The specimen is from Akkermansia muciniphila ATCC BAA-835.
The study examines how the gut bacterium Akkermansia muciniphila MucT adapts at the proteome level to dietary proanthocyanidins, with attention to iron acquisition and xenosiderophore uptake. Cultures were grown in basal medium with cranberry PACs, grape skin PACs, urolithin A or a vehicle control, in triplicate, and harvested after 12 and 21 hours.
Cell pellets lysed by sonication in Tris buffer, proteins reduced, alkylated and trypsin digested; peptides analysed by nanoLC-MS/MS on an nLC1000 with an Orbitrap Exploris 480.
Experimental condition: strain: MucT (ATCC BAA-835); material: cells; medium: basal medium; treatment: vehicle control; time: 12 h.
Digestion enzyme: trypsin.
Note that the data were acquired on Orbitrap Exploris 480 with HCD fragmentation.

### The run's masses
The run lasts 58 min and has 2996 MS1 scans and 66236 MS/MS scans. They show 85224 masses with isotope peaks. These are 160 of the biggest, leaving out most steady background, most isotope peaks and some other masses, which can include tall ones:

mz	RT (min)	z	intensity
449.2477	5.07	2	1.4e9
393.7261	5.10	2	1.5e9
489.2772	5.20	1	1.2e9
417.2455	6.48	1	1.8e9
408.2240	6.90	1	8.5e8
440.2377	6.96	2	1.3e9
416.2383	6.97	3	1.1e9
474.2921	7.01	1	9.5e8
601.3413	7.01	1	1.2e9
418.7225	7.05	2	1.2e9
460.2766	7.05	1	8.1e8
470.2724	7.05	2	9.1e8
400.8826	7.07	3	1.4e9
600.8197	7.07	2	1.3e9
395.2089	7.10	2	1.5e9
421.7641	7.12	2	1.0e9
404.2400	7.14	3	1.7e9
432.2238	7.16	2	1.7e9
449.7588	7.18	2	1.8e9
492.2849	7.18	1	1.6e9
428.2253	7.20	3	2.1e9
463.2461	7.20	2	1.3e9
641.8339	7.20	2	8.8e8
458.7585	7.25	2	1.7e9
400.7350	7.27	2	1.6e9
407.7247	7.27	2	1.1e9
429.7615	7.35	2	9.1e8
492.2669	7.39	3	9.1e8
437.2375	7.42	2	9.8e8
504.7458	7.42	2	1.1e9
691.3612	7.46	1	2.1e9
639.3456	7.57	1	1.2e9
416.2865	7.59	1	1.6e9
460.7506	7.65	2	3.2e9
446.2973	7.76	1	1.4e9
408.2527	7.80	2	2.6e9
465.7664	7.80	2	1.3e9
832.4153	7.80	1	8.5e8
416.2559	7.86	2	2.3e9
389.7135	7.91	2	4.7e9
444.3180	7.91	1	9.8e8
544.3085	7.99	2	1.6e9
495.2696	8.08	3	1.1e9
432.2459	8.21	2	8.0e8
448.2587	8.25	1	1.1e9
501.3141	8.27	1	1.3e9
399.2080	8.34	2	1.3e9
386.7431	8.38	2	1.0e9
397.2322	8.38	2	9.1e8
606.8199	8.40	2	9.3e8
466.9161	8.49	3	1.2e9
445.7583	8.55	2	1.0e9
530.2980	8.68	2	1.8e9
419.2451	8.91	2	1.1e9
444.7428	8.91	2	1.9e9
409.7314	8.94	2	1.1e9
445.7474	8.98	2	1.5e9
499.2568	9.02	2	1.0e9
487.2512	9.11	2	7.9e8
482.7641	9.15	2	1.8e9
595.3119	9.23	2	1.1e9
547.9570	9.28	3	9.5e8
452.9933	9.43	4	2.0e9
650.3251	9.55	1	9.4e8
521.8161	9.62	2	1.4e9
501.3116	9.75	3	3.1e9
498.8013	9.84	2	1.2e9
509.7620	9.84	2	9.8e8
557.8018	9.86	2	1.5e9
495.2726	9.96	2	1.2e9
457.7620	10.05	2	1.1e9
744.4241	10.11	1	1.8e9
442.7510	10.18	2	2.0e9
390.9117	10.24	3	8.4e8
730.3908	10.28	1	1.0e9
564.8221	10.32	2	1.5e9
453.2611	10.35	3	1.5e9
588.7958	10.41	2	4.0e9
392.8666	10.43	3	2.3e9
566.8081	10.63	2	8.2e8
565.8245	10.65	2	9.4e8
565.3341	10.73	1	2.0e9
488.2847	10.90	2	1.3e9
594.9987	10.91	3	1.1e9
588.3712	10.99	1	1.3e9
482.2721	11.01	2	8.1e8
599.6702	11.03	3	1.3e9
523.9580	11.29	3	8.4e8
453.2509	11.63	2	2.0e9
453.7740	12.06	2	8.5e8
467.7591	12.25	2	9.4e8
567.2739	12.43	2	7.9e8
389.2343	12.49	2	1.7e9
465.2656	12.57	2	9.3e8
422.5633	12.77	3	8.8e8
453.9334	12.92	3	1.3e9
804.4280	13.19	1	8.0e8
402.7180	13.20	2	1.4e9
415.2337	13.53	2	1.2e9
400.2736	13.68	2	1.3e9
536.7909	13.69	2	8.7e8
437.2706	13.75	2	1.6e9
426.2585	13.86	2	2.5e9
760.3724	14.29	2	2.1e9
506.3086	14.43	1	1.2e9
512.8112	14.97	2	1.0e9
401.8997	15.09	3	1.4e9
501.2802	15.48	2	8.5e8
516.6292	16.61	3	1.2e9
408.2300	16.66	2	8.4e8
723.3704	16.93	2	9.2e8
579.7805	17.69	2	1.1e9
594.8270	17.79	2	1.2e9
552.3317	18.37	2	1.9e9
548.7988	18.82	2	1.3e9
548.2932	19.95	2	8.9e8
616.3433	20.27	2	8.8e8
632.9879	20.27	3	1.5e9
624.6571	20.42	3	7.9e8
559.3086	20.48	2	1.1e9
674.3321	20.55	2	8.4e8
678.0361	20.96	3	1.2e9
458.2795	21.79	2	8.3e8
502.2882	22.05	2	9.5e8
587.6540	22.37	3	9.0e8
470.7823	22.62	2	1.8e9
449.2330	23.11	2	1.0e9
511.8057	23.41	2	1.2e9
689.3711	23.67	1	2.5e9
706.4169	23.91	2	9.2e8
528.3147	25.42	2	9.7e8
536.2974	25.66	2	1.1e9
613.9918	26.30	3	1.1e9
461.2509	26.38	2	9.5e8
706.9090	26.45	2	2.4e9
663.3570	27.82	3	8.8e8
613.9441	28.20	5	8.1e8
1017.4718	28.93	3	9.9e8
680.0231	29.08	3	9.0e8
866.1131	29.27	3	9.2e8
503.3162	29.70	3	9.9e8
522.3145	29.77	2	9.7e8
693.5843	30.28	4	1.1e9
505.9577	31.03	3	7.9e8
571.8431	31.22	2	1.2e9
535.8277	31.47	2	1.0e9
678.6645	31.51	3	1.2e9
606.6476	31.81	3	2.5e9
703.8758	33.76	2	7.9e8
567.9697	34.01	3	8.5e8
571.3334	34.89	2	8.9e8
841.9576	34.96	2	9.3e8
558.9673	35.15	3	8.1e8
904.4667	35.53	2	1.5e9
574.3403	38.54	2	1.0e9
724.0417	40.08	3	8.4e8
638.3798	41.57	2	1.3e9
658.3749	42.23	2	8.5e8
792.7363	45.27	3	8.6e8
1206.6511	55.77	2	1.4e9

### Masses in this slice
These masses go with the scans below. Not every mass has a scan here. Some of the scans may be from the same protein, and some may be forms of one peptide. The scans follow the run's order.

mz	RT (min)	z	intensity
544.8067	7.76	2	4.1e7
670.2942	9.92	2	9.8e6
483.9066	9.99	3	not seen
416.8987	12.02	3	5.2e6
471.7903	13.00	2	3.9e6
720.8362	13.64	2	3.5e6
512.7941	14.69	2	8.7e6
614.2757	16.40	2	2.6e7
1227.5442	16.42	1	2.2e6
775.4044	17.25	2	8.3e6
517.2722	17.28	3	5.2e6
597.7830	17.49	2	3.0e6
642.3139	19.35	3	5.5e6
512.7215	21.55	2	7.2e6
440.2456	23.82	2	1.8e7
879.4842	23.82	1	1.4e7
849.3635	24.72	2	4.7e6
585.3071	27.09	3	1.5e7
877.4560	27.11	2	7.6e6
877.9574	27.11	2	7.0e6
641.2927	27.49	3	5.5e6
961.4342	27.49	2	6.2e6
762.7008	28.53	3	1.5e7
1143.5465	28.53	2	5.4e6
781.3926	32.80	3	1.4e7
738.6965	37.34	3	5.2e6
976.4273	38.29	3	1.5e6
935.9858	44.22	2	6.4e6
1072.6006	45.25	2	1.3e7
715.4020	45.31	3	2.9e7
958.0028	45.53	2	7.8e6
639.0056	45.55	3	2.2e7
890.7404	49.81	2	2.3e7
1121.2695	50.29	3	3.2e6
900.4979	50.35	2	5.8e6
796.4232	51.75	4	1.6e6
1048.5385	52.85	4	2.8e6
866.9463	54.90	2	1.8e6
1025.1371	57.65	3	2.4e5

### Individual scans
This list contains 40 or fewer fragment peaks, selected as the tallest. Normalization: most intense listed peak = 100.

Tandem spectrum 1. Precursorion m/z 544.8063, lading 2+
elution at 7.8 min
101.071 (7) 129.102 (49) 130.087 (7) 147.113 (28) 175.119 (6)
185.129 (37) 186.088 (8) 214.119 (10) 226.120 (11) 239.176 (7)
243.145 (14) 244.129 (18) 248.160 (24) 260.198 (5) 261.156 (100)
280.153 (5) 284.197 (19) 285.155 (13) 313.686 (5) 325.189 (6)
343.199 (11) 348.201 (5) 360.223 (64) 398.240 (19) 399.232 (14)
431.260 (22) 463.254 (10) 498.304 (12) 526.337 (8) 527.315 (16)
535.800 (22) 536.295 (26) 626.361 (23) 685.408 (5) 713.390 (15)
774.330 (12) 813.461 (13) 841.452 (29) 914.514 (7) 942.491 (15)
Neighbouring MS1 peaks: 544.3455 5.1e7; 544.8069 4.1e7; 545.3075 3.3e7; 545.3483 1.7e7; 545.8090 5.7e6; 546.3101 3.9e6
Fragment annotation:
- 129.102: y1-H2O
- 841.452: b7
- 147.113: y1
- 536.295: parent-NH3++
- 248.160: y2
- 626.361: b5
- 535.800: parent-H2O++
- 942.491: b8
- 713.390: b6
- 399.232: b3
- 813.461: a7
- 498.304: b4
- 463.254: y4
- 101.071: Imm-Q
- 130.087: y1-NH3
- 348.201: b6-H2O++
- 313.686: b5++
Match: RIEVQSQTK [99%]

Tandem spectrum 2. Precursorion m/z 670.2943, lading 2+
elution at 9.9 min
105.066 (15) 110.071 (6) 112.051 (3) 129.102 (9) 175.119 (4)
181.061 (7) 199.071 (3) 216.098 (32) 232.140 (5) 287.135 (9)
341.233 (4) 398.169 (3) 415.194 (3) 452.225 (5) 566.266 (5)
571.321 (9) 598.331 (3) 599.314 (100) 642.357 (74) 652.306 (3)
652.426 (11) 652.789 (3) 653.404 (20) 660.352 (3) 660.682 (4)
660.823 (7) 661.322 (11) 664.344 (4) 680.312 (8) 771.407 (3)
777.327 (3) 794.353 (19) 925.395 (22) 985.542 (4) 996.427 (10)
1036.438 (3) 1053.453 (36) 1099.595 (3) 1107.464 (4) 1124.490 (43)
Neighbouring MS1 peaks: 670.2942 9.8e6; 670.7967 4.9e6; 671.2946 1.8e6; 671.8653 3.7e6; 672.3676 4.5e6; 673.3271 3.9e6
Fragment annotation:
- 1124.490: y11
- 1053.453: y10
- 216.098: b2
- 925.395: y8
- 794.353: y7
- 996.427: y9
- 287.135: b3
- 680.312: y6
- 452.225: y4
- 566.266: y5
- 232.140: y2
- 175.119: y1
- 1107.464: y11-NH3
- 777.327: y7-NH3
- 199.071: b2-NH3
- 415.194: b5
- 398.169: b5-NH3
Match: SQAGAMNNNGYGR [99%]

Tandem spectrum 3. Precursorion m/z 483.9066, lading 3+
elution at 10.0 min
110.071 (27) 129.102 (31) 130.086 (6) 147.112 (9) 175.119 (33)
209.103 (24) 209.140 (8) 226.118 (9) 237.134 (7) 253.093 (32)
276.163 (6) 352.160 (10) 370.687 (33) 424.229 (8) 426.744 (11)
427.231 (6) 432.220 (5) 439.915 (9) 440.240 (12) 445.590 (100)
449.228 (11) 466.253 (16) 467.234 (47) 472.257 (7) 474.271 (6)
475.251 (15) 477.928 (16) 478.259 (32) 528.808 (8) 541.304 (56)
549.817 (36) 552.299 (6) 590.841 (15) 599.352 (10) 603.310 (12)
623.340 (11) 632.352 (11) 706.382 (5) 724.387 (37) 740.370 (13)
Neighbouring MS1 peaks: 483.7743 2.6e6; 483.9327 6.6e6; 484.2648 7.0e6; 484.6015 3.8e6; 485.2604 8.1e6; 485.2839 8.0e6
Fragment annotation:
- 175.119: y1
- 110.071: Imm-H
- 475.251: y8-NH3++
- 426.744: y7++
- 552.299: y9++
- 432.220: y3
Match: QMSHNLGIHEQR [90%]

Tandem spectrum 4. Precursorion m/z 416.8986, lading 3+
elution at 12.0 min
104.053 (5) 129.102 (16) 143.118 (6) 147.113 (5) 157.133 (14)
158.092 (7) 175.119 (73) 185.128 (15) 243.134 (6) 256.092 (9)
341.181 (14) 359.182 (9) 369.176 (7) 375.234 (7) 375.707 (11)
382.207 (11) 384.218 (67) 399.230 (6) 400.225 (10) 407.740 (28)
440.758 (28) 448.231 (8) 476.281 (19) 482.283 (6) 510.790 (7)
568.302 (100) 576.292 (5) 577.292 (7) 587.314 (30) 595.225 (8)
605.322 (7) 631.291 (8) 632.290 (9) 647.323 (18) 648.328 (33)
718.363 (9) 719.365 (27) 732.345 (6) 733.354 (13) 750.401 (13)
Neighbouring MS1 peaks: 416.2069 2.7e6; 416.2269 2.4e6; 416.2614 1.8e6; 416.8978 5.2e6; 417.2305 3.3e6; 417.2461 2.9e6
Fragment annotation: nothing assigned
Match: unknown

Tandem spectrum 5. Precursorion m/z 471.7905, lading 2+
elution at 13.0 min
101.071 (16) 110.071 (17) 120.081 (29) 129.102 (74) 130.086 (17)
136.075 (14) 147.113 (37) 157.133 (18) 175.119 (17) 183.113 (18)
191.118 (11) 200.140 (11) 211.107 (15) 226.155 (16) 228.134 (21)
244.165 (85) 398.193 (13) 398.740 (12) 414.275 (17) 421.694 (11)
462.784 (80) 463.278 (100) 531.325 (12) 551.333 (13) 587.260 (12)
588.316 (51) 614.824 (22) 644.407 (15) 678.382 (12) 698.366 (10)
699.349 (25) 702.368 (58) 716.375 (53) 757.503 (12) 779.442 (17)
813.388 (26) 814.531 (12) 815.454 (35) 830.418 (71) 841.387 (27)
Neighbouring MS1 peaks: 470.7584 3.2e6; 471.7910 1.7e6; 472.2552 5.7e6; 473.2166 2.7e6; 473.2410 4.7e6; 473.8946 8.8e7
Fragment annotation:
- 463.278: parent-NH3++
- 462.784: parent-H2O++
- 129.102: y1-H2O
- 147.113: y1
- 779.442: b7-NH3
- 130.086: y1-NH3
- 101.071: a1
- 644.407: y5
- 551.333: b5-NH3
- 531.325: y4
- 757.503: y6
- 398.740: b7++
Match: QGLLRVEK [99%]

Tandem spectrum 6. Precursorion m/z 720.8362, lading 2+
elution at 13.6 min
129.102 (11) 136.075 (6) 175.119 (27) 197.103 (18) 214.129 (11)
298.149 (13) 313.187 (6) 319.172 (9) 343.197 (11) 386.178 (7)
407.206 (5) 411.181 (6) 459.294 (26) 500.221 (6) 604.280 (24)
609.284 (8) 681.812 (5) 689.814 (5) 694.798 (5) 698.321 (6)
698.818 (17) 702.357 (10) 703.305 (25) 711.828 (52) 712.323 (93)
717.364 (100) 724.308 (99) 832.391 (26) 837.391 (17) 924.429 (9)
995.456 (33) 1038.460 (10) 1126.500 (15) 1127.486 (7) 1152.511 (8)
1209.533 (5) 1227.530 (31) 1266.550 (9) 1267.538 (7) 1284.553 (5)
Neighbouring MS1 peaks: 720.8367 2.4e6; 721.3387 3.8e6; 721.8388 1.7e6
Fragment annotation:
- 717.364: y6
- 724.308: b6
- 712.323: parent-NH3++
- 711.828: parent-H2O++
- 995.456: y8
- 1227.530: y10
- 175.119: y1
- 832.391: y7
- 604.280: y5
- 197.103: b2-NH3
- 837.391: b7
- 1126.500: y9
- 298.149: b3-NH3
- 214.129: b2
- 1038.460: b9
- 924.429: b8
- 1266.550: b11
- 609.284: b5
- 1152.511: b10
- 386.178: y3-NH3
- 136.075: Imm-Y
- 500.221: y4-NH3
- 1209.533: y10-H2O
Match: GRTMYDISNNNR [99%]

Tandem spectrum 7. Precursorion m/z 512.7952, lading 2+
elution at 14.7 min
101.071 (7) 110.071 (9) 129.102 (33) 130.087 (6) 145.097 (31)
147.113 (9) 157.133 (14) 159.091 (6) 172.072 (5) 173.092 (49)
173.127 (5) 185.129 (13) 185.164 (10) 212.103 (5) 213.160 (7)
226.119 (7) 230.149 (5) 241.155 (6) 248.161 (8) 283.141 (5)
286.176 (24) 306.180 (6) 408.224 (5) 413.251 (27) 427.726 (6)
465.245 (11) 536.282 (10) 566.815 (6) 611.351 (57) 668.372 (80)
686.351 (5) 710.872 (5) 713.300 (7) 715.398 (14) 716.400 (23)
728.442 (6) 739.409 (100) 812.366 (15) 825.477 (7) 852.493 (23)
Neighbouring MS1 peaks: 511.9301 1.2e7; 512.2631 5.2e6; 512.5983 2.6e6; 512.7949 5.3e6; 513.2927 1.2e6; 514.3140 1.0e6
Fragment annotation:
- 739.409: y8
- 668.372: y7
- 611.351: y6
- 173.092: b2
- 129.102: y1-H2O
- 145.097: a2
- 286.176: b3
- 852.493: y9
- 157.133: int. AI-CO
- 185.129: int. AI
- 465.245: int. PPNVG
- 147.113: y1
- 226.119: int. AGP
- 306.180: y6++
- 130.087: y1-NH3
- 408.224: int. PPNV
- 212.103: int. PN
Match: TAIAGPPNVGK [99%]

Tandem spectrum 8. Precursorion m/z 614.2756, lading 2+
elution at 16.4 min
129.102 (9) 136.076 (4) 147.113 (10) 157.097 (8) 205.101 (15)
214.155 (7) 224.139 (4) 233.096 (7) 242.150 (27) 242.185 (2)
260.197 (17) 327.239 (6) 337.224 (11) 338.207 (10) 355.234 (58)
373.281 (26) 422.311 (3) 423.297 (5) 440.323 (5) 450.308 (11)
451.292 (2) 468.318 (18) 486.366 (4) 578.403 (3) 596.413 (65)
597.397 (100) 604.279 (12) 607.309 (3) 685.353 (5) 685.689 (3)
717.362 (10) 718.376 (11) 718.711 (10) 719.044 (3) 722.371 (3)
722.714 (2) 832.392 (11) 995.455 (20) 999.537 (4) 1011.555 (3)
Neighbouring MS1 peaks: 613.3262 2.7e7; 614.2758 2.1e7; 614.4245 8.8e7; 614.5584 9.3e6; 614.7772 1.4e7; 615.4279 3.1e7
Relative to scan 6, this peptide measures about 213.12 Da lighter. The peaks in common include that scan's y5, y6, y7 and y8.
Fragment annotation:
- 995.455: y8
- 205.101: a2
- 604.279: y5
- 832.392: y7
- 717.362: y6
- 233.096: b2
- 136.076: Imm-Y
Match: TMYDISNNNR [90%]

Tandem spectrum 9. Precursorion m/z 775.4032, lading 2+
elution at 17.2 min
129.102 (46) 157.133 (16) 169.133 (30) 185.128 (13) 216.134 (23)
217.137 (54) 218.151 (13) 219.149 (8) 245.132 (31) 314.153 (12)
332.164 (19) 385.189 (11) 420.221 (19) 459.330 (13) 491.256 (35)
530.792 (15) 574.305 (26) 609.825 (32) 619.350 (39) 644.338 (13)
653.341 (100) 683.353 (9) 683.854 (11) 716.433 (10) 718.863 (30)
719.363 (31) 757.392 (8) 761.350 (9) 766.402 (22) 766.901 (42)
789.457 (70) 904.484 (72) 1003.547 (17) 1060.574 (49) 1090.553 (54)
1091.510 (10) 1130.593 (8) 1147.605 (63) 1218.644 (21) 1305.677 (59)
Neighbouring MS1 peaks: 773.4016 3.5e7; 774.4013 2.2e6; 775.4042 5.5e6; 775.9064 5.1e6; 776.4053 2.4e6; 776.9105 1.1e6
Fragment annotation:
- 653.341: y14++
- 904.484: y9
- 789.457: y8
- 1147.605: y12
- 1305.677: y14
- 217.137: a2
- 1060.574: y11
- 766.901: parent-H2O++ 13C
- 619.350: y6
- 491.256: y5
- 609.825: y13++
- 245.132: b2
- 719.363: y15++ 13C
- 718.863: y15++
- 574.305: y12++
- 766.402: parent-H2O++
- 1218.644: y13
- 332.164: b3
- 420.221: y4
- 1003.547: y10
- 530.792: y11++
- 644.338: y14-H2O++
- 314.153: b3-H2O
- 385.189: b4-H2O
- 761.350: b8
- 1130.593: b12
Match: LMSASGVDGIKAGTSR [99%]

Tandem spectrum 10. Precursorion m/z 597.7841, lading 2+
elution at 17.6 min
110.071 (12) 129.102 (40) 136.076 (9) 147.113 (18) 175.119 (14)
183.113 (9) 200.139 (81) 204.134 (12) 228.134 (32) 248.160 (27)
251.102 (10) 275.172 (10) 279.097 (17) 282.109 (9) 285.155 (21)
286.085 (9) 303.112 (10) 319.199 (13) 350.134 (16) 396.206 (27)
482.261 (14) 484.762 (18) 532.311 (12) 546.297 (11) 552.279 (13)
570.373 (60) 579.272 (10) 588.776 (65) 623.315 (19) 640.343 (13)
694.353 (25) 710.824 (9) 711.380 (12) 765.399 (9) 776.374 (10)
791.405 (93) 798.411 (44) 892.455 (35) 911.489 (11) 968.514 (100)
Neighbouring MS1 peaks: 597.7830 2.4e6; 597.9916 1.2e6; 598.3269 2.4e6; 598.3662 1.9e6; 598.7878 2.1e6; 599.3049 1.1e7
Fragment annotation:
- 791.405: y7
- 588.776: parent-H2O++
- 892.455: y8
- 396.206: y7++
- 694.353: y6
- 623.315: y5
- 175.119: y1
- 552.279: y4
- 303.112: b2
- 286.085: b2-NH3
Match: QC[+71.0371]TPAAFTER [75%]

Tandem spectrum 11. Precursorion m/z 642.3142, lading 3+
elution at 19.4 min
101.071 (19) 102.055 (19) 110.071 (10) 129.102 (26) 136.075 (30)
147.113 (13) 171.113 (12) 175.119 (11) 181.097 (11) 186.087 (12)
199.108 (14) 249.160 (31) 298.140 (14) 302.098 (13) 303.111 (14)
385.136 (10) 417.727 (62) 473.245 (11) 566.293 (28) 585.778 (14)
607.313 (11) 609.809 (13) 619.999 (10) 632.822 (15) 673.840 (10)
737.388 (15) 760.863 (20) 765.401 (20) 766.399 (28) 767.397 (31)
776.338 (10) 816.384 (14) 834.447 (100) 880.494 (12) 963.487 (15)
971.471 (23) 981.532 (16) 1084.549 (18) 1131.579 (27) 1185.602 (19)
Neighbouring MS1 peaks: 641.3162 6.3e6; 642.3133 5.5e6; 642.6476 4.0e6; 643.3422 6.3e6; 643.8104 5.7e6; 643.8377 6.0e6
Fragment annotation:
- 834.447: y7
- 417.727: y7++
- 249.160: a2
- 136.075: Imm-Y
- 566.293: y10++
- 1131.579: y10
- 760.863: y14++
- 102.055: Imm-E
- 101.071: Imm-Q
- 737.388: y6
- 963.487: y8
- 298.140: int. PAE
- 303.111: int. QC[+71.0371]
- 816.384: y15-NH3++
- 609.809: y11++
- 175.119: y1
- 473.245: y8-H2O++
- 673.840: y13++
- 776.338: b7-H2O
Match: LYQC[+71.0371]GASPAEPGEFTKR [90%]

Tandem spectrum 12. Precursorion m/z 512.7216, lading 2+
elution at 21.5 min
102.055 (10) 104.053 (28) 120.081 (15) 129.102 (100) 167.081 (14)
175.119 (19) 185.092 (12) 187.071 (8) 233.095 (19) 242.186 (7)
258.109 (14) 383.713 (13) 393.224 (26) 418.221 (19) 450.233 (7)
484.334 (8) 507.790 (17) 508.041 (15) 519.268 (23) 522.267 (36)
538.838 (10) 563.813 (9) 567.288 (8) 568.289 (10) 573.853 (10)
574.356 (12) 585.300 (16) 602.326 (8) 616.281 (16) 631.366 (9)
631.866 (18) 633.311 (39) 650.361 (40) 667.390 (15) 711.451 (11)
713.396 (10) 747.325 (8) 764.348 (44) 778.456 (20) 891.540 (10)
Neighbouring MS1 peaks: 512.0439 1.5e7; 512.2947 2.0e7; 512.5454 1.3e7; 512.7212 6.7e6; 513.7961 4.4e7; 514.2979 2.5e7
Fragment annotation:
- 764.348: y6
- 633.311: y5
- 104.053: Imm-M
- 519.268: y4
- 175.119: y1
- 233.095: a2
- 418.221: y3
- 616.281: y5-NH3
- 102.055: a1
- 747.325: y6-NH3
Match: EMMNTGWR [99%]

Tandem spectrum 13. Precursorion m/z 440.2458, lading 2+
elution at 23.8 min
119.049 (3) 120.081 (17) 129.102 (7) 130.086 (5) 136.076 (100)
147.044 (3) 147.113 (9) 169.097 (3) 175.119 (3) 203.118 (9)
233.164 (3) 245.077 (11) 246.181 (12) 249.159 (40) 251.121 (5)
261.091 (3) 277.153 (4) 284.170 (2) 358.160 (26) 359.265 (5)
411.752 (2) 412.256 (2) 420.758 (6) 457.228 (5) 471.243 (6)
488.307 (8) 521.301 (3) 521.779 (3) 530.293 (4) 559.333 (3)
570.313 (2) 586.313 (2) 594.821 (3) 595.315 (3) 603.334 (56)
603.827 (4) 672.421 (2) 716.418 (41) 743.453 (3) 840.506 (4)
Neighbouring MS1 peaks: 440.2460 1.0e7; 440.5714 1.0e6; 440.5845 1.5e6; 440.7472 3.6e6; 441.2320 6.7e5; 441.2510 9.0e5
Fragment annotation:
- 136.076: Imm-Y
- 603.334: y5
- 716.418: y6
- 249.159: a2
- 358.160: int. LDE
- 246.181: y2
- 245.077: int. DE
- 147.113: y1
- 488.307: y4
- 129.102: y1-H2O
- 471.243: int. LDEL
- 130.086: y1-NH3
- 359.265: y3
- 457.228: int. DELV
- 277.153: b2
- 586.313: y5-NH3
Match: YLDELVK [99%]

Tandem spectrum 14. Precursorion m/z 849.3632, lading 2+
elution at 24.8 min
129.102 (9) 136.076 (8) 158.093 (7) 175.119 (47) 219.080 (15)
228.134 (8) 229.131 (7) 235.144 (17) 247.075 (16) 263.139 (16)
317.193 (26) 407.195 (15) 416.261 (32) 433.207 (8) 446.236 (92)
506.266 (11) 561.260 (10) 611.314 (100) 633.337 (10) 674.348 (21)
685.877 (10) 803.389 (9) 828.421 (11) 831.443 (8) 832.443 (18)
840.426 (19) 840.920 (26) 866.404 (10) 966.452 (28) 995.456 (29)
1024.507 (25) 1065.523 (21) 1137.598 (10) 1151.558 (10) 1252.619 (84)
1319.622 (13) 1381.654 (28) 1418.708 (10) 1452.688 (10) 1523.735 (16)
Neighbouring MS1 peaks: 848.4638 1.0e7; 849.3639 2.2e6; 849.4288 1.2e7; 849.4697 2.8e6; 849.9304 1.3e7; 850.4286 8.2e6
Fragment annotation:
- 674.348: y6-H2O
- 407.195: y3
- 506.266: y4
- 129.102: y1-H2O
Match: GDMADNGIECSVVMEK [60%]
Likely interfering peptide: VYVDRVYEIDEAAR (2+, m/z 849.43): y1 175.119, b2 263.139, y3 317.193, y4 446.236, y5 561.260, b5 633.337, y7 803.389, y8 966.452, b8 1024.507, y9 1065.523, b9 1137.598, b10 1252.619, b11 1381.654, b13 1523.735

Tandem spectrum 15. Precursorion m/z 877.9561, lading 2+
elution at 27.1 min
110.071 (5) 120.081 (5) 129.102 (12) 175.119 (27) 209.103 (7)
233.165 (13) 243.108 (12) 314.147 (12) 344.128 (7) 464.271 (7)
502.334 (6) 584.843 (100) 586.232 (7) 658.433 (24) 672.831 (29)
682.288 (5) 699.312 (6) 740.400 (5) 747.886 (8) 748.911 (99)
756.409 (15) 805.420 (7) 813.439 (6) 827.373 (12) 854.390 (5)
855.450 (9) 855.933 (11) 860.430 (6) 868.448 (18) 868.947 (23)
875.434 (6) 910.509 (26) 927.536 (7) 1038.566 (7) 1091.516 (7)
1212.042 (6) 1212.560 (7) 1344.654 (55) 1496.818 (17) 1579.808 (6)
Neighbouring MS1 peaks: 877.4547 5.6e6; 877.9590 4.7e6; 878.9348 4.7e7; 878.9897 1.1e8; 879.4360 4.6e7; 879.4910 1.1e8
Fragment annotation:
- 584.843: y10++
- 175.119: y1
- 910.509: y8-NH3
- 658.433: y5
- 868.947: parent-NH3++
- 868.448: parent-H2O++
- 756.409: y13++
- 827.373: b8
- 243.108: b3
- 747.886: y13-NH3++
- 927.536: y8
- 1038.566: y9-NH3
- 464.271: y8++
- 586.232: b6
- 344.128: int. PMD
- 502.334: y4
- 699.312: b7
- 682.288: b7-NH3
Match: AGNPMDLQPGDRLTLR isolated at M+1 [99%]

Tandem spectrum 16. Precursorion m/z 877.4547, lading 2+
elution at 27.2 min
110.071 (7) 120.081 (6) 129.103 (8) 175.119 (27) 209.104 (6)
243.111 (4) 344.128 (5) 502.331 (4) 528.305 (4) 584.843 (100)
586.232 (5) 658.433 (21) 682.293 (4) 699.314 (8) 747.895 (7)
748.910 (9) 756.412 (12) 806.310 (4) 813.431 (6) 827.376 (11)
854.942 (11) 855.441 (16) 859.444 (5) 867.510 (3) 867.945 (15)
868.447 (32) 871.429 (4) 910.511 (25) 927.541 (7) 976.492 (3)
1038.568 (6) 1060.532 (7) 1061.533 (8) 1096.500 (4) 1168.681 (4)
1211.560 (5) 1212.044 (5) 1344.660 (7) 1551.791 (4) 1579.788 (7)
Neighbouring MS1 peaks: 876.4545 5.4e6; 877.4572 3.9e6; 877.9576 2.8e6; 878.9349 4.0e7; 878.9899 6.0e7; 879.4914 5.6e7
Fragment annotation:
- 584.843: y10++
- 868.447: parent-H2O++
- 175.119: y1
- 910.511: y8-NH3
- 658.433: y5
- 756.412: y13++
- 827.376: b8
- 699.314: b7
- 1579.788: b15
- 747.895: y13-NH3++
- 927.541: y8
- 1038.568: y9-NH3
- 813.431: y14++
- 344.128: int. PMD
- 586.232: b6
- 682.293: b7-NH3
- 1168.681: y10
- 243.111: b3
- 1551.791: a15
- 528.305: y9++
- 502.331: y4
Match: AGNPMDLQPGDRLTLR [99%]

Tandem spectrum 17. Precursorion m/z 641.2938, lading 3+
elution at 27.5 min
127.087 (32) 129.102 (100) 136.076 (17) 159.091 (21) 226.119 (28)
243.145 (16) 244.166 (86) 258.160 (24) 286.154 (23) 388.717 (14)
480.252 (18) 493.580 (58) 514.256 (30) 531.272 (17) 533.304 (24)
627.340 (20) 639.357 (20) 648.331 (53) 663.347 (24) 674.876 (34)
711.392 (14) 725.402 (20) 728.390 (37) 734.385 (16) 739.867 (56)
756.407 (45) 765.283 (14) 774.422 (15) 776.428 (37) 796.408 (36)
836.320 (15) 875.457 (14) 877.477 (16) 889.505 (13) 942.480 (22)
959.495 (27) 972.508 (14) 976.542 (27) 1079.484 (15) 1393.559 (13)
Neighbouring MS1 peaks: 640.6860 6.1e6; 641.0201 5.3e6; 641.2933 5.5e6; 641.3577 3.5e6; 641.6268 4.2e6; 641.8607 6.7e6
Fragment annotation:
- 129.102: y1-H2O
- 244.166: y2
- 258.160: a2
- 286.154: b2
- 159.091: Imm-W
- 1079.484: y10
Match: VWENWQASGMDMKDPK [60%]
Likely interfering peptide: NKFHALVNKYASTLSIKDSLSAR (4+, m/z 641.61): b2 243.145, y5 533.304, y6 648.331, b6 711.392, y7 776.428, y8 889.505, y9 976.542

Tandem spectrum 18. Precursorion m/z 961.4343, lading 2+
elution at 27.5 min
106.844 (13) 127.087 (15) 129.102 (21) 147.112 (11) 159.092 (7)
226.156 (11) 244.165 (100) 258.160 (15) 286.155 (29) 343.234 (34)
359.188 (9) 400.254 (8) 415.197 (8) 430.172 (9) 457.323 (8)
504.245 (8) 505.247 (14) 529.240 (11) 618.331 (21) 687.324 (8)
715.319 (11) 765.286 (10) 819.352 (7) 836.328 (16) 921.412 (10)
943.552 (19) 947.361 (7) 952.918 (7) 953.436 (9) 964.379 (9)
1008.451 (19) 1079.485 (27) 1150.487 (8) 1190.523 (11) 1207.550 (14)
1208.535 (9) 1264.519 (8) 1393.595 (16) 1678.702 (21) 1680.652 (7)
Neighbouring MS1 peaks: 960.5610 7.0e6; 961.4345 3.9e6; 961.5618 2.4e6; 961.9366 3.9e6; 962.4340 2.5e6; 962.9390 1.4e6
Fragment annotation:
- 244.165: y2
- 286.155: b2
- 1079.485: y10
- 1678.702: b14
- 129.102: y1-H2O
- 618.331: y5
- 1008.451: y9
- 258.160: a2
- 1207.550: y11
- 147.112: y1
- 1190.523: y11-NH3
- 715.319: b5
- 529.240: b4
- 226.156: y2-H2O
- 921.412: y8
- 359.188: y3
- 430.172: int. WEN
- 687.324: a5
- 415.197: b3
- 952.918: parent-NH3++
- 159.092: Imm-W
Match: VWENWQASGMDMKDPK [99%]

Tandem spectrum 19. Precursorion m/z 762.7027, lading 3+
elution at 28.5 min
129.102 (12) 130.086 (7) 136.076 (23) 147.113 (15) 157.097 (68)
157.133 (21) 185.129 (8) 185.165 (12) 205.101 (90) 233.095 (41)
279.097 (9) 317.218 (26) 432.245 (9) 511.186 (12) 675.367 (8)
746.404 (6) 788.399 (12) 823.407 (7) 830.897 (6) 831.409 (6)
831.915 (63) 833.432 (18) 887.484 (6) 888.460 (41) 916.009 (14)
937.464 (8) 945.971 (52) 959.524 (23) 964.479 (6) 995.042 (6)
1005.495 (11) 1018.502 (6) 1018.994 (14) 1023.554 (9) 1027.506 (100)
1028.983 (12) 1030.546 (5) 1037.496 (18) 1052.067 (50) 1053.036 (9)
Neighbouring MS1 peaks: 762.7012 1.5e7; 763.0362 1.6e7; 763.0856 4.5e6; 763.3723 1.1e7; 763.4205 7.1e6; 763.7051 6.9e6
Fragment annotation:
- 1027.506: y19++
- 205.101: a2
- 157.097: int. GV
- 831.915: y16++
- 945.971: y18++
- 233.095: b2
- 888.460: y17++
- 317.218: y3
- 136.076: Imm-Y
- 833.432: y9
- 147.113: y1
- 1018.994: y19-NH3++
- 788.399: y15++
- 511.186: b4
- 129.102: y1-H2O
- 432.245: y4
- 279.097: int. YD
- 937.464: y18-NH3++
- 675.367: y7
- 823.407: y16-NH3++
- 130.086: y1-NH3
- 964.479: y10
- 1018.502: y19-H2O++
- 746.404: y8
Match: TMYDISNNNRLMSASGVDGIK [99%]

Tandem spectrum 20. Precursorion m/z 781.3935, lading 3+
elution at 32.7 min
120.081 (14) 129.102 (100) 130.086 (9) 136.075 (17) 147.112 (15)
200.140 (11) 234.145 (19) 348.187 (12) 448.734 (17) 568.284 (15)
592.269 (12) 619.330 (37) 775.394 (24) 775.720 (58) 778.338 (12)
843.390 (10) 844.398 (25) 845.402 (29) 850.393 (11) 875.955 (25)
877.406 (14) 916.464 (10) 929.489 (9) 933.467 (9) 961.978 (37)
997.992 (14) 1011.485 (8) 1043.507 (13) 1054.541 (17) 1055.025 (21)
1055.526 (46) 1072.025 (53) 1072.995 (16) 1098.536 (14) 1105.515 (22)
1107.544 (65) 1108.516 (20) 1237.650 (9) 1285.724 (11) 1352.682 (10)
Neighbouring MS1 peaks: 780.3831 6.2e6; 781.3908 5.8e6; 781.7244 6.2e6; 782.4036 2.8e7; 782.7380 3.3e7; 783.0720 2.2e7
Fragment annotation:
- 129.102: y1-H2O
- 1107.544: y21++
- 775.720: parent-NH3+++
- 1072.025: y20++
- 1055.526: b20++ 13C
- 961.978: y18++
- 619.330: y11++
- 875.955: y16++
- 775.394: parent-H2O+++
- 1105.515: b11
- 1055.025: b20++
- 234.145: y2
- 448.734: y8++
- 136.075: Imm-Y
- 147.112: y1
- 997.992: b19++
- 120.081: b3-H2O++
- 1098.536: b21++
- 877.406: b9
- 1043.507: y19++
- 348.187: y3
- 778.338: b8
- 592.269: b6
- 200.140: b2
- 1352.682: y12
- 916.464: b18++
- 933.467: y17++
- 1237.650: y11
- 130.086: y1-NH3
- 1011.485: y9
Match: KAGYGDGEVLDLIDRTAGYNSK [99%]

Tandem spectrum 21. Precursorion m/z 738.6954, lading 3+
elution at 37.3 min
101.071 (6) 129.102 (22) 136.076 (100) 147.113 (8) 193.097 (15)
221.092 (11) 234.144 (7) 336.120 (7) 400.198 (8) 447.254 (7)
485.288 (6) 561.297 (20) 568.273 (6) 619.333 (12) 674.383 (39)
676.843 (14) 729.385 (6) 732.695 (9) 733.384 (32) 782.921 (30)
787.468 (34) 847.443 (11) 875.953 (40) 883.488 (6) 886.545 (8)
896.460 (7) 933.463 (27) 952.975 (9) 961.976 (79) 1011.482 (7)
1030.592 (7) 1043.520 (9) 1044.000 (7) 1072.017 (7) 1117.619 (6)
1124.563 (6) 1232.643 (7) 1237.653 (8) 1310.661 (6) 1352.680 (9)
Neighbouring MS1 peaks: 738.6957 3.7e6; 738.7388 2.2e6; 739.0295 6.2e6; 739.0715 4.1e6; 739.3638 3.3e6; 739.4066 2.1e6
Compared with scan 20, the neutral mass is about 128.09 Da lighter. Shared peaks include that scan's y9, y11, y11++, y12, y16++, y17++, y18++ and y20++.
Fragment annotation:
- 136.076: Imm-Y
- 961.976: y18++
- 875.953: y16++
- 733.384: y13++
- 782.921: y14++
- 933.463: y17++
- 129.102: y1-H2O
- 193.097: int. GY-CO
- 676.843: y12++
- 619.333: y11++
- 221.092: int. GY
- 847.443: y15++
- 732.695: parent-H2O+++
- 952.975: y18-H2O++
- 1352.680: y12
- 1237.653: y11
- 147.113: y1
- 336.120: int. YGD
- 896.460: y8
- 1011.482: y9
- 1072.017: y20++
- 234.144: y2
- 1124.563: y10
- 101.071: a2
- 568.273: y5
Match: AGYGDGEVLDLIDRTAGYNSK [99%]
Likely interfering peptide: IKGWPLMGVDSGSVILNGSGVK (3+, m/z 738.74): y5 447.254, b4 485.288, y6 561.297, y7 674.383, y8 787.468, b8 883.488, y11 1030.592, y12 1117.619, y13 1232.643

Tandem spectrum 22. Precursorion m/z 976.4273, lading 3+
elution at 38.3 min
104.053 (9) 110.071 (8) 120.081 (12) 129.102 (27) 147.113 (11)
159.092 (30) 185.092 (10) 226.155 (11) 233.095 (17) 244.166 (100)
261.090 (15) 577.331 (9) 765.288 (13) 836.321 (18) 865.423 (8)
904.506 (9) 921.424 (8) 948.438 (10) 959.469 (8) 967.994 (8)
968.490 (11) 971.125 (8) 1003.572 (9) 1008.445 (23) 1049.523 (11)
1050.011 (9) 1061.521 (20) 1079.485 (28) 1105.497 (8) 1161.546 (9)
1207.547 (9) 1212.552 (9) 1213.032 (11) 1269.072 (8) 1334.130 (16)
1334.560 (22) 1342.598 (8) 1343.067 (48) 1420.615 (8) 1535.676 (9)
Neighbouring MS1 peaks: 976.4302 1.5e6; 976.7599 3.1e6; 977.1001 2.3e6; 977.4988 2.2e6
Against scan 18, this peptide measures about 1005.41 Da heavier. Shared peaks include scan 18's y1, y2, y8, y9, y10 and y11. Moved by the same mass: scan 18's b3 to 1420.615 (b11 here).
Fragment annotation:
- 244.166: y2
- 159.092: Imm-W
- 1079.485: y10
- 129.102: y1-H2O
- 1008.445: y9
- 233.095: a2
- 261.090: b2
- 147.113: y1
- 226.155: y2-H2O
- 104.053: Imm-M
- 1207.547: y11
- 921.424: y8
- 1105.497: b9
- 1420.615: b11
Match: EMMNTGWRVWENWQASGMDMKDPK [90%]

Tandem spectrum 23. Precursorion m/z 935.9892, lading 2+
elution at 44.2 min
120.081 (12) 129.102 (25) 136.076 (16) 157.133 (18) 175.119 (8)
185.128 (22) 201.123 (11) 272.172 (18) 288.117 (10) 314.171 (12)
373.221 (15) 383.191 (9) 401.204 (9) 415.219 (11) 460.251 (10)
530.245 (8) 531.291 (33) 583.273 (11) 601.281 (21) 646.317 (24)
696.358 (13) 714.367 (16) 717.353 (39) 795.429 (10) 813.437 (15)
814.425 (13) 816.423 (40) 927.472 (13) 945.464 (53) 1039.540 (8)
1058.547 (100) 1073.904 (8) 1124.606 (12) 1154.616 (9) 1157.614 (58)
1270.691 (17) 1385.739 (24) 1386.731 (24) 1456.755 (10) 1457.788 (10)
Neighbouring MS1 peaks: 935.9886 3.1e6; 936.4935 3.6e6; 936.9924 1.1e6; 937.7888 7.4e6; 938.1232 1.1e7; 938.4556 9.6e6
Fragment annotation:
- 1058.547: y10
- 1157.614: y11
- 945.464: y9
- 816.423: y8
- 717.353: y7
- 531.291: y5
- 646.317: y6
- 1386.731: y13 13C
- 1385.739: y13
- 185.128: b2
- 601.281: b6
- 157.133: a2
- 272.172: y2
- 1270.691: y12
- 714.367: b7
- 373.221: y3
- 813.437: b8
- 927.472: parent-NH3++
- 696.358: b7-H2O
- 314.171: b3
- 583.273: b6-H2O
- 415.219: b4
- 795.429: b8-H2O
- 460.251: y4
- 1456.755: y14
- 288.117: int. TAD
- 401.204: int. TADL
- 175.119: y1
Match: ALETADLVLEVADASTPR [99%]

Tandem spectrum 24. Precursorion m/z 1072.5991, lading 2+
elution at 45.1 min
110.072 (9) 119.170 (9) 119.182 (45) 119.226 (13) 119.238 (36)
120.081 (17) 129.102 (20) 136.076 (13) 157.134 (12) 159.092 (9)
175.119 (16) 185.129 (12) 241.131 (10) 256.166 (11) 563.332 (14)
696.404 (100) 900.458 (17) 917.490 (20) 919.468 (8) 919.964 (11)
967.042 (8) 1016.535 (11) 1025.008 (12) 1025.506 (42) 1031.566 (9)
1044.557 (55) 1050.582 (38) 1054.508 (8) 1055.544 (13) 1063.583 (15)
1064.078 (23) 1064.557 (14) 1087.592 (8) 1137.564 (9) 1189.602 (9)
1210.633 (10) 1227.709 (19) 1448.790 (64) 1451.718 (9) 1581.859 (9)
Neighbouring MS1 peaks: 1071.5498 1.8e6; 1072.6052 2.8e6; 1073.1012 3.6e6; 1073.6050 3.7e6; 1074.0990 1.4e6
Fragment annotation:
- 696.404: b6
- 1448.790: y13
- 1064.078: parent-NH3++
- 917.490: y8
- 1227.709: b11
- 120.081: Imm-F
- 900.458: y8-NH3
- 175.119: y1
- 1063.583: parent-H2O++
- 563.332: y5
- 185.129: int. IA
- 157.134: int. IA-CO
- 241.131: b2-NH3
- 1581.859: b14
- 1087.592: y10
Match: TRLPLDTFIAVPQEAFGLR [90%]

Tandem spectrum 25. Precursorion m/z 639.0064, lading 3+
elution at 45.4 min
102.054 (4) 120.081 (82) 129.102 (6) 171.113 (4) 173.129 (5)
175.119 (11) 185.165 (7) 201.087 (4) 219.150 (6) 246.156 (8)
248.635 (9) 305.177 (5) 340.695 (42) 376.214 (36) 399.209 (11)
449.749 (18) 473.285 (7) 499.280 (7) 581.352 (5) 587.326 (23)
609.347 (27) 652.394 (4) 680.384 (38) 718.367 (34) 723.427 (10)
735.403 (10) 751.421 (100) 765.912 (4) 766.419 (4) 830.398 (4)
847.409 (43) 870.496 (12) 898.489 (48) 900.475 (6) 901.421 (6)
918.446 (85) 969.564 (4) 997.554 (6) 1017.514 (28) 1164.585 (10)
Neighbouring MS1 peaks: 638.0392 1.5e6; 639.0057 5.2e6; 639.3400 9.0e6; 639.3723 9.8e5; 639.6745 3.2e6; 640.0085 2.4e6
Fragment annotation:
- 751.421: b9
- 918.446: y8
- 120.081: Imm-F
- 898.489: b10
- 847.409: y7
- 340.695: b8++
- 680.384: b8
- 376.214: b9++
- 718.367: y6
- 1017.514: y9
- 609.347: b7
- 587.326: y5
- 449.749: b10++
- 870.496: a10
- 399.209: b5
- 175.119: y1
- 1164.585: y10
- 723.427: a9
- 248.635: b6++
- 246.156: y2
- 499.280: b11++
- 473.285: y4
- 997.554: b11
- 901.421: y8-NH3
- 305.177: b7++
- 581.352: a7
- 969.564: a11
- 201.087: int. AE
- 652.394: a8
- 171.113: int. VA
- 102.054: Imm-E
Match: RGGGAPIAAFVAEMNNLAR [99%]

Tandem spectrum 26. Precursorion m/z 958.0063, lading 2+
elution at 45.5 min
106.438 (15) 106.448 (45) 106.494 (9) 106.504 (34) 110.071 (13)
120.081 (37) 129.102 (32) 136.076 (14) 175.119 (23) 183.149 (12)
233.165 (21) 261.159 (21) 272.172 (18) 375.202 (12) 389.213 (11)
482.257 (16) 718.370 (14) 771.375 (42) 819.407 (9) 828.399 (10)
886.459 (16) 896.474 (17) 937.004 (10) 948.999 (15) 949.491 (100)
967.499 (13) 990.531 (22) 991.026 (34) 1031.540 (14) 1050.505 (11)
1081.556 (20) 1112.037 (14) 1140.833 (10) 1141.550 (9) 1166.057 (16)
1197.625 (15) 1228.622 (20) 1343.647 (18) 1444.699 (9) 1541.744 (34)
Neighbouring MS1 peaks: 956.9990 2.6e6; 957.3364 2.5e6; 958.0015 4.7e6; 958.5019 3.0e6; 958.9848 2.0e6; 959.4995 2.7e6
Fragment annotation:
- 949.491: parent-NH3++
- 120.081: Imm-F
- 175.119: y1
- 948.999: parent-H2O++
- 1197.625: b13
- 718.370: y6
Match: RGGGAPIAAFVAEMNNLAR [60%]
Likely interfering peptide: IFNPTDFNASDIVSTFK (2+, m/z 958.47): b2 261.159, b3 375.202, y8 896.474, y10 1081.556, y11 1228.622, y12 1343.647, y13 1444.699, y14 1541.744

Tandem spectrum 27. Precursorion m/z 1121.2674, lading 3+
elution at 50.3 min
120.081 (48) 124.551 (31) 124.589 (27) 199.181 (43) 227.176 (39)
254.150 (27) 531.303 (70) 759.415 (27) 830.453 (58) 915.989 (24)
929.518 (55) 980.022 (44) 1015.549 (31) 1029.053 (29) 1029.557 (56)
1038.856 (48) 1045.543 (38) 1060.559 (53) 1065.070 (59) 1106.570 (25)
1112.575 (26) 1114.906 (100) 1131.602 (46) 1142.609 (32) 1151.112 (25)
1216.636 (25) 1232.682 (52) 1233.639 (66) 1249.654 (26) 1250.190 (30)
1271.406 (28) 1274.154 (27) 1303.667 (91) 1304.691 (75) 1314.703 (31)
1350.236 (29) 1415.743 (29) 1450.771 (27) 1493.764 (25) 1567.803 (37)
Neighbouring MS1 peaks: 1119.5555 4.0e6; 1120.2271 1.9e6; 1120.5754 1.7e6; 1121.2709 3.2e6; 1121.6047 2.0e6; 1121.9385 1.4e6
Fragment annotation:
- 1303.667: y12
- 531.303: y4
- 830.453: y7
- 929.518: y8
- 1060.559: y9
- 120.081: Imm-F
- 1131.602: y10
- 199.181: a2
- 227.176: b2
- 1350.236: b26-NH3++
- 759.415: y6
Match: LLFSFNAEAKRPVASLSQVATAMVALDWVAR [90%]

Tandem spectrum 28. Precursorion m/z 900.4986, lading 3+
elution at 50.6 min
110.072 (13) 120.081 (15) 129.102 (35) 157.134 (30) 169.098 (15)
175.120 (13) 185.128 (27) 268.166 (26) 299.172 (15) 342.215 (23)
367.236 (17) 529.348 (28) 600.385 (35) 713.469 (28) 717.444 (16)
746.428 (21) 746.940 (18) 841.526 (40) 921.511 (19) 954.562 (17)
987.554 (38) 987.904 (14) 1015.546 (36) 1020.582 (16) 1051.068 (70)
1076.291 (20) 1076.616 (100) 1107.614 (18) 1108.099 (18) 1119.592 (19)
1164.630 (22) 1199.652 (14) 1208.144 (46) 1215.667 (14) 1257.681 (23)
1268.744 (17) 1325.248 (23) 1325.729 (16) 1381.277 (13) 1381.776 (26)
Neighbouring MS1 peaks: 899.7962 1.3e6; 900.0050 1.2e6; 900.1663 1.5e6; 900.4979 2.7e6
Fragment annotation:
- 1051.068: y20++
- 1208.144: y23++
- 841.526: y8
- 1015.546: y19++
- 600.385: y6
- 157.134: a2
- 529.348: y5
- 713.469: y7
- 185.128: b2
- 1381.776: y13-NH3
- 1257.681: y24++
- 342.215: y3-NH3
- 1164.630: y22++
- 1107.614: y21++
- 299.172: int. NIA
- 1199.652: b12
- 175.120: y1
Match: AIVSNIAGTTRDTVEESIQLAGLALR isolated at M+1 [90%]

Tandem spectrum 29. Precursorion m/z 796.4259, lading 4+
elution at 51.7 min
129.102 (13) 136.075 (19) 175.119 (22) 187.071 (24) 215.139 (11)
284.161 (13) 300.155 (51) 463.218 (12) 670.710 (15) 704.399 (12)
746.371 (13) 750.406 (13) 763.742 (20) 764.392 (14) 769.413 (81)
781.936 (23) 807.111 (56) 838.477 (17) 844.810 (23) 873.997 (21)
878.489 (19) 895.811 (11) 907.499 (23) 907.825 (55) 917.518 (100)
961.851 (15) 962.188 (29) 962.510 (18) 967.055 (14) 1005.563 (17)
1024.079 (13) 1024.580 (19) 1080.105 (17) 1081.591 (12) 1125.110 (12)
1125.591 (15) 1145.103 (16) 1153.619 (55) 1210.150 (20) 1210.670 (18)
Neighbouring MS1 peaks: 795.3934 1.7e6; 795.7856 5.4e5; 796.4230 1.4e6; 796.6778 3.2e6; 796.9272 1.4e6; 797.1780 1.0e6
Fragment annotation:
- 917.518: y17++
- 769.413: y22+++
- 807.111: y23+++
- 1153.619: y22++
- 300.155: b3
- 962.188: y27+++ 13C
- 187.071: b2
- 781.936: y14++
- 844.810: y24+++
- 907.499: y26+++
- 175.119: y1
- 873.997: y16++
- 1210.150: y23++
- 878.489: y25+++
- 136.075: Imm-Y
- 1024.580: y19++ 13C
- 838.477: y15++
- 1145.103: y22-NH3++
- 961.851: y27+++
- 967.055: y18++
- 764.392: b7
- 746.371: b7-H2O
- 750.406: y21+++
- 1024.079: y19++
- 463.218: b4
- 1125.110: y21++
- 1081.591: y20++
- 215.139: int. TL
Match: DALYSTLLGSDNVSALTVASFVGRDLVSRR [99%]

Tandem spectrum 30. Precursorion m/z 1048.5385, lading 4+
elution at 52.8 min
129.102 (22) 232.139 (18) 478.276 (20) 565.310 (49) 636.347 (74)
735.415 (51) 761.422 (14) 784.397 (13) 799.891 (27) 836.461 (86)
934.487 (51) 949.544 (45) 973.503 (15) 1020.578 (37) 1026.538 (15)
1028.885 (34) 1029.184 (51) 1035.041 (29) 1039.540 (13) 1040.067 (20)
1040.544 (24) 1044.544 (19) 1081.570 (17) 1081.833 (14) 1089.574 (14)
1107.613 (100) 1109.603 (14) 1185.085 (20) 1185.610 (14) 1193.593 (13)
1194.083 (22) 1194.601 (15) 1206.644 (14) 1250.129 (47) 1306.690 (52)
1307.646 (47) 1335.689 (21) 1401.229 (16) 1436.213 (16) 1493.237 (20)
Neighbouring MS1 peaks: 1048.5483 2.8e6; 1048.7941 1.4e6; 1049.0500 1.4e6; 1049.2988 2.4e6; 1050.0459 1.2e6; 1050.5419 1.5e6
Fragment annotation:
- 1107.613: y11
- 836.461: y8
- 636.347: y6
- 1306.690: b24++
- 735.415: y7
- 565.310: y5
- 1250.129: b23++
- 949.544: y9
- 1020.578: y10
- 478.276: y4
- 1185.085: b22-NH3++
- 1493.237: b28++
- 232.139: y2
- 1436.213: b27++
- 1193.593: b22++
Match: AGNPMDLQPGDRLTLRDALYSTLLGSDNVSALTVASFVGR [90%]

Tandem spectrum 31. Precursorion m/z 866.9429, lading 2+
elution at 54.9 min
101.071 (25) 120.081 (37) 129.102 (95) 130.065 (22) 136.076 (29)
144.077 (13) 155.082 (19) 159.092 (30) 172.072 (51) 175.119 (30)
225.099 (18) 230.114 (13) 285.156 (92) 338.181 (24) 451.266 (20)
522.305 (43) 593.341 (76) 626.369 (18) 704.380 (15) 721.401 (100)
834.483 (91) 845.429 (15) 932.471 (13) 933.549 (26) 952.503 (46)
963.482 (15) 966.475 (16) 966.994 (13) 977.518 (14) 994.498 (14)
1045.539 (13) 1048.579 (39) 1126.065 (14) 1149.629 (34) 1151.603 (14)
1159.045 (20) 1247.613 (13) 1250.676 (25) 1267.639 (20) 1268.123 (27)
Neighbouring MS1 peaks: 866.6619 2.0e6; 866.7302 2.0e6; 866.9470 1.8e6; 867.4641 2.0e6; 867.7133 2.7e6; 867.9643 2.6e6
Fragment annotation:
- 175.119: y1
- 136.076: Imm-Y
- 338.181: y2
- 963.482: b9-H2O
Match: TESKTATVYISDVYR [20%]; else PGEEAAVQAFHTRYR isolated at M+1 [10%]
The evidence is split between these peptides.

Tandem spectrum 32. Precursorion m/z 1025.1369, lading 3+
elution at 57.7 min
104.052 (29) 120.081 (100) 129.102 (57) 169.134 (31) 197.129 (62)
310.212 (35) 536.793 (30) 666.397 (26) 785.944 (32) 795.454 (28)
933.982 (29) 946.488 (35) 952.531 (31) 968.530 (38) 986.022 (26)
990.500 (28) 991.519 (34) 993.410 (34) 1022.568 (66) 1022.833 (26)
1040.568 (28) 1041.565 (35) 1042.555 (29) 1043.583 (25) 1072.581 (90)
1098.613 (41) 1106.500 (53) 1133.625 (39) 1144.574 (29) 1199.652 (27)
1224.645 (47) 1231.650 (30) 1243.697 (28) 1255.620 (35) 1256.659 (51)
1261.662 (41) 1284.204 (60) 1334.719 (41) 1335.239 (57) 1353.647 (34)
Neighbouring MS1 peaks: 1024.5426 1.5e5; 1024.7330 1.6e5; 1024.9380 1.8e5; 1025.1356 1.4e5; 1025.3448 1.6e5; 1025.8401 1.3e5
Fragment annotation: nothing assigned
Match: not identified

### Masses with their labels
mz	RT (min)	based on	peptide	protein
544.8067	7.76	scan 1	RIEVQSQTK	Peptidase S11 D-alanyl-D-alanine carboxypeptidase 1 (B2UL29)
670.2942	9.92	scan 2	SQAGAMNNNGYGR	Glucose-1-phosphate thymidylyltransferase (B2UMA3)
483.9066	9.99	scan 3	QMSHNLGIHEQR	Uncharacterized protein (B2URL4)
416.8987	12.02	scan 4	not assigned	-
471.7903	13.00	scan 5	QGLLRVEK	Glucose-1-phosphate thymidylyltransferase (B2UMA3)
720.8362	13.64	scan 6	GRTMYDISNNNR	Peptidase S11 D-alanyl-D-alanine carboxypeptidase 1 (B2UL29)
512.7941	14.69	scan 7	TAIAGPPNVGK	mnmE
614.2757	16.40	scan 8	TMYDISNNNR	Peptidase S11 D-alanyl-D-alanine carboxypeptidase 1 (B2UL29)
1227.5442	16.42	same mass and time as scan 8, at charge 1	TMYDISNNNR	Peptidase S11 D-alanyl-D-alanine carboxypeptidase 1 (B2UL29)
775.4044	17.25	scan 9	LMSASGVDGIKAGTSR	Peptidase S11 D-alanyl-D-alanine carboxypeptidase 1 (B2UL29)
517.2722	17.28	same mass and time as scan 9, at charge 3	LMSASGVDGIKAGTSR	Peptidase S11 D-alanyl-D-alanine carboxypeptidase 1 (B2UL29)
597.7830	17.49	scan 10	QC[+71.0371]TPAAFTER (uncertain)	mnmE, if the peptide is right
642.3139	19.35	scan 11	LYQC[+71.0371]GASPAEPGEFTKR	mnmE
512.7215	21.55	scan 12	EMMNTGWR	Peptidase S11 D-alanyl-D-alanine carboxypeptidase 1 (B2UL29)
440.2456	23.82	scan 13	YLDELVK	Glucose-1-phosphate thymidylyltransferase (B2UMA3)
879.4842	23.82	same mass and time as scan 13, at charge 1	YLDELVK	Glucose-1-phosphate thymidylyltransferase (B2UMA3)
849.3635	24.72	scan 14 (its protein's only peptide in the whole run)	GDMADNGIECSVVMEK (uncertain)	Uncharacterized protein (B2ULD8), if the peptide is right (rests on one peptide)
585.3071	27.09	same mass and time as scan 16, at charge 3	AGNPMDLQPGDRLTLR	Peptidase S11 D-alanyl-D-alanine carboxypeptidase 1 (B2UL29)
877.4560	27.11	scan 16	AGNPMDLQPGDRLTLR	Peptidase S11 D-alanyl-D-alanine carboxypeptidase 1 (B2UL29)
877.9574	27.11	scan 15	AGNPMDLQPGDRLTLR isolated at M+1	Peptidase S11 D-alanyl-D-alanine carboxypeptidase 1 (B2UL29)
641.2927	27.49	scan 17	VWENWQASGMDMKDPK (uncertain)	Peptidase S11 D-alanyl-D-alanine carboxypeptidase 1 (B2UL29), if the peptide is right
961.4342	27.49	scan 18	VWENWQASGMDMKDPK	Peptidase S11 D-alanyl-D-alanine carboxypeptidase 1 (B2UL29)
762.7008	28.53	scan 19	TMYDISNNNRLMSASGVDGIK	Peptidase S11 D-alanyl-D-alanine carboxypeptidase 1 (B2UL29)
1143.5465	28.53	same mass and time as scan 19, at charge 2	TMYDISNNNRLMSASGVDGIK	Peptidase S11 D-alanyl-D-alanine carboxypeptidase 1 (B2UL29)
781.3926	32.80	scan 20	KAGYGDGEVLDLIDRTAGYNSK	Uncharacterized protein (B2URL4)
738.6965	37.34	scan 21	AGYGDGEVLDLIDRTAGYNSK	Uncharacterized protein (B2URL4)
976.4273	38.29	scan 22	EMMNTGWRVWENWQASGMDMKDPK	Peptidase S11 D-alanyl-D-alanine carboxypeptidase 1 (B2UL29)
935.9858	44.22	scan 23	ALETADLVLEVADASTPR	mnmE
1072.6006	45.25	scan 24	TRLPLDTFIAVPQEAFGLR	Peptidase S11 D-alanyl-D-alanine carboxypeptidase 1 (B2UL29)
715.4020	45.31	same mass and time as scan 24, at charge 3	TRLPLDTFIAVPQEAFGLR	Peptidase S11 D-alanyl-D-alanine carboxypeptidase 1 (B2UL29)
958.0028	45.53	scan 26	RGGGAPIAAFVAEMNNLAR (uncertain)	Peptidase S11 D-alanyl-D-alanine carboxypeptidase 1 (B2UL29), if the peptide is right
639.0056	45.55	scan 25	RGGGAPIAAFVAEMNNLAR	Peptidase S11 D-alanyl-D-alanine carboxypeptidase 1 (B2UL29)
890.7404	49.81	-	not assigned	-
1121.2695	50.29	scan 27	LLFSFNAEAKRPVASLSQVATAMVALDWVAR	a variant or close relative of Peptidase S11 D-alanyl-D-alanine carboxypeptidase 1 (B2UL29)
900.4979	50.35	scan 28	AIVSNIAGTTRDTVEESIQLAGLALR isolated at M+1	mnmE
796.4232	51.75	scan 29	DALYSTLLGSDNVSALTVASFVGRDLVSRR	Peptidase S11 D-alanyl-D-alanine carboxypeptidase 1 (B2UL29)
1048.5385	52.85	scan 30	AGNPMDLQPGDRLTLRDALYSTLLGSDNVSALTVASFVGR	Peptidase S11 D-alanyl-D-alanine carboxypeptidase 1 (B2UL29)
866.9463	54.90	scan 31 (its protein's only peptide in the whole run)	TESKTATVYISDVYR (only a guess)	Formylglycine-generating enzyme family protein (B2URM9), if the peptide is right (rests on one peptide)
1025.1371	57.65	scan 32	not assigned	-

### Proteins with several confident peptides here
- Scans 1, 6, 8, 9, 12, 15, 16, 18, 19, 22, 24, 25, 27, 29 and 30: 14 peptides of Peptidase S11 D-alanyl-D-alanine carboxypeptidase 1 (Amuc_1480, B2UL29) or of its close relatives. Scans 17 and 26 may belong here too.
- Scans 2, 5 and 13: 3 peptides of Glucose-1-phosphate thymidylyltransferase (Amuc_0208, B2UMA3). These scans cover residues 207-214 and 268-287 of its 287 residues.
- Scans 3, 20 and 21: 3 peptides of Uncharacterized protein (Amuc_1274, B2URL4). These scans cover residues 140-151 and 258-279 of its 303 residues.
- Scans 7, 11, 23 and 28: 4 peptides of tRNA modification GTPase MnmE (mnmE, B2UPK5). These scans cover residues 102-118, 223-233, 246-271 and 296-313 of its 449 residues. Scan 10 may belong here too.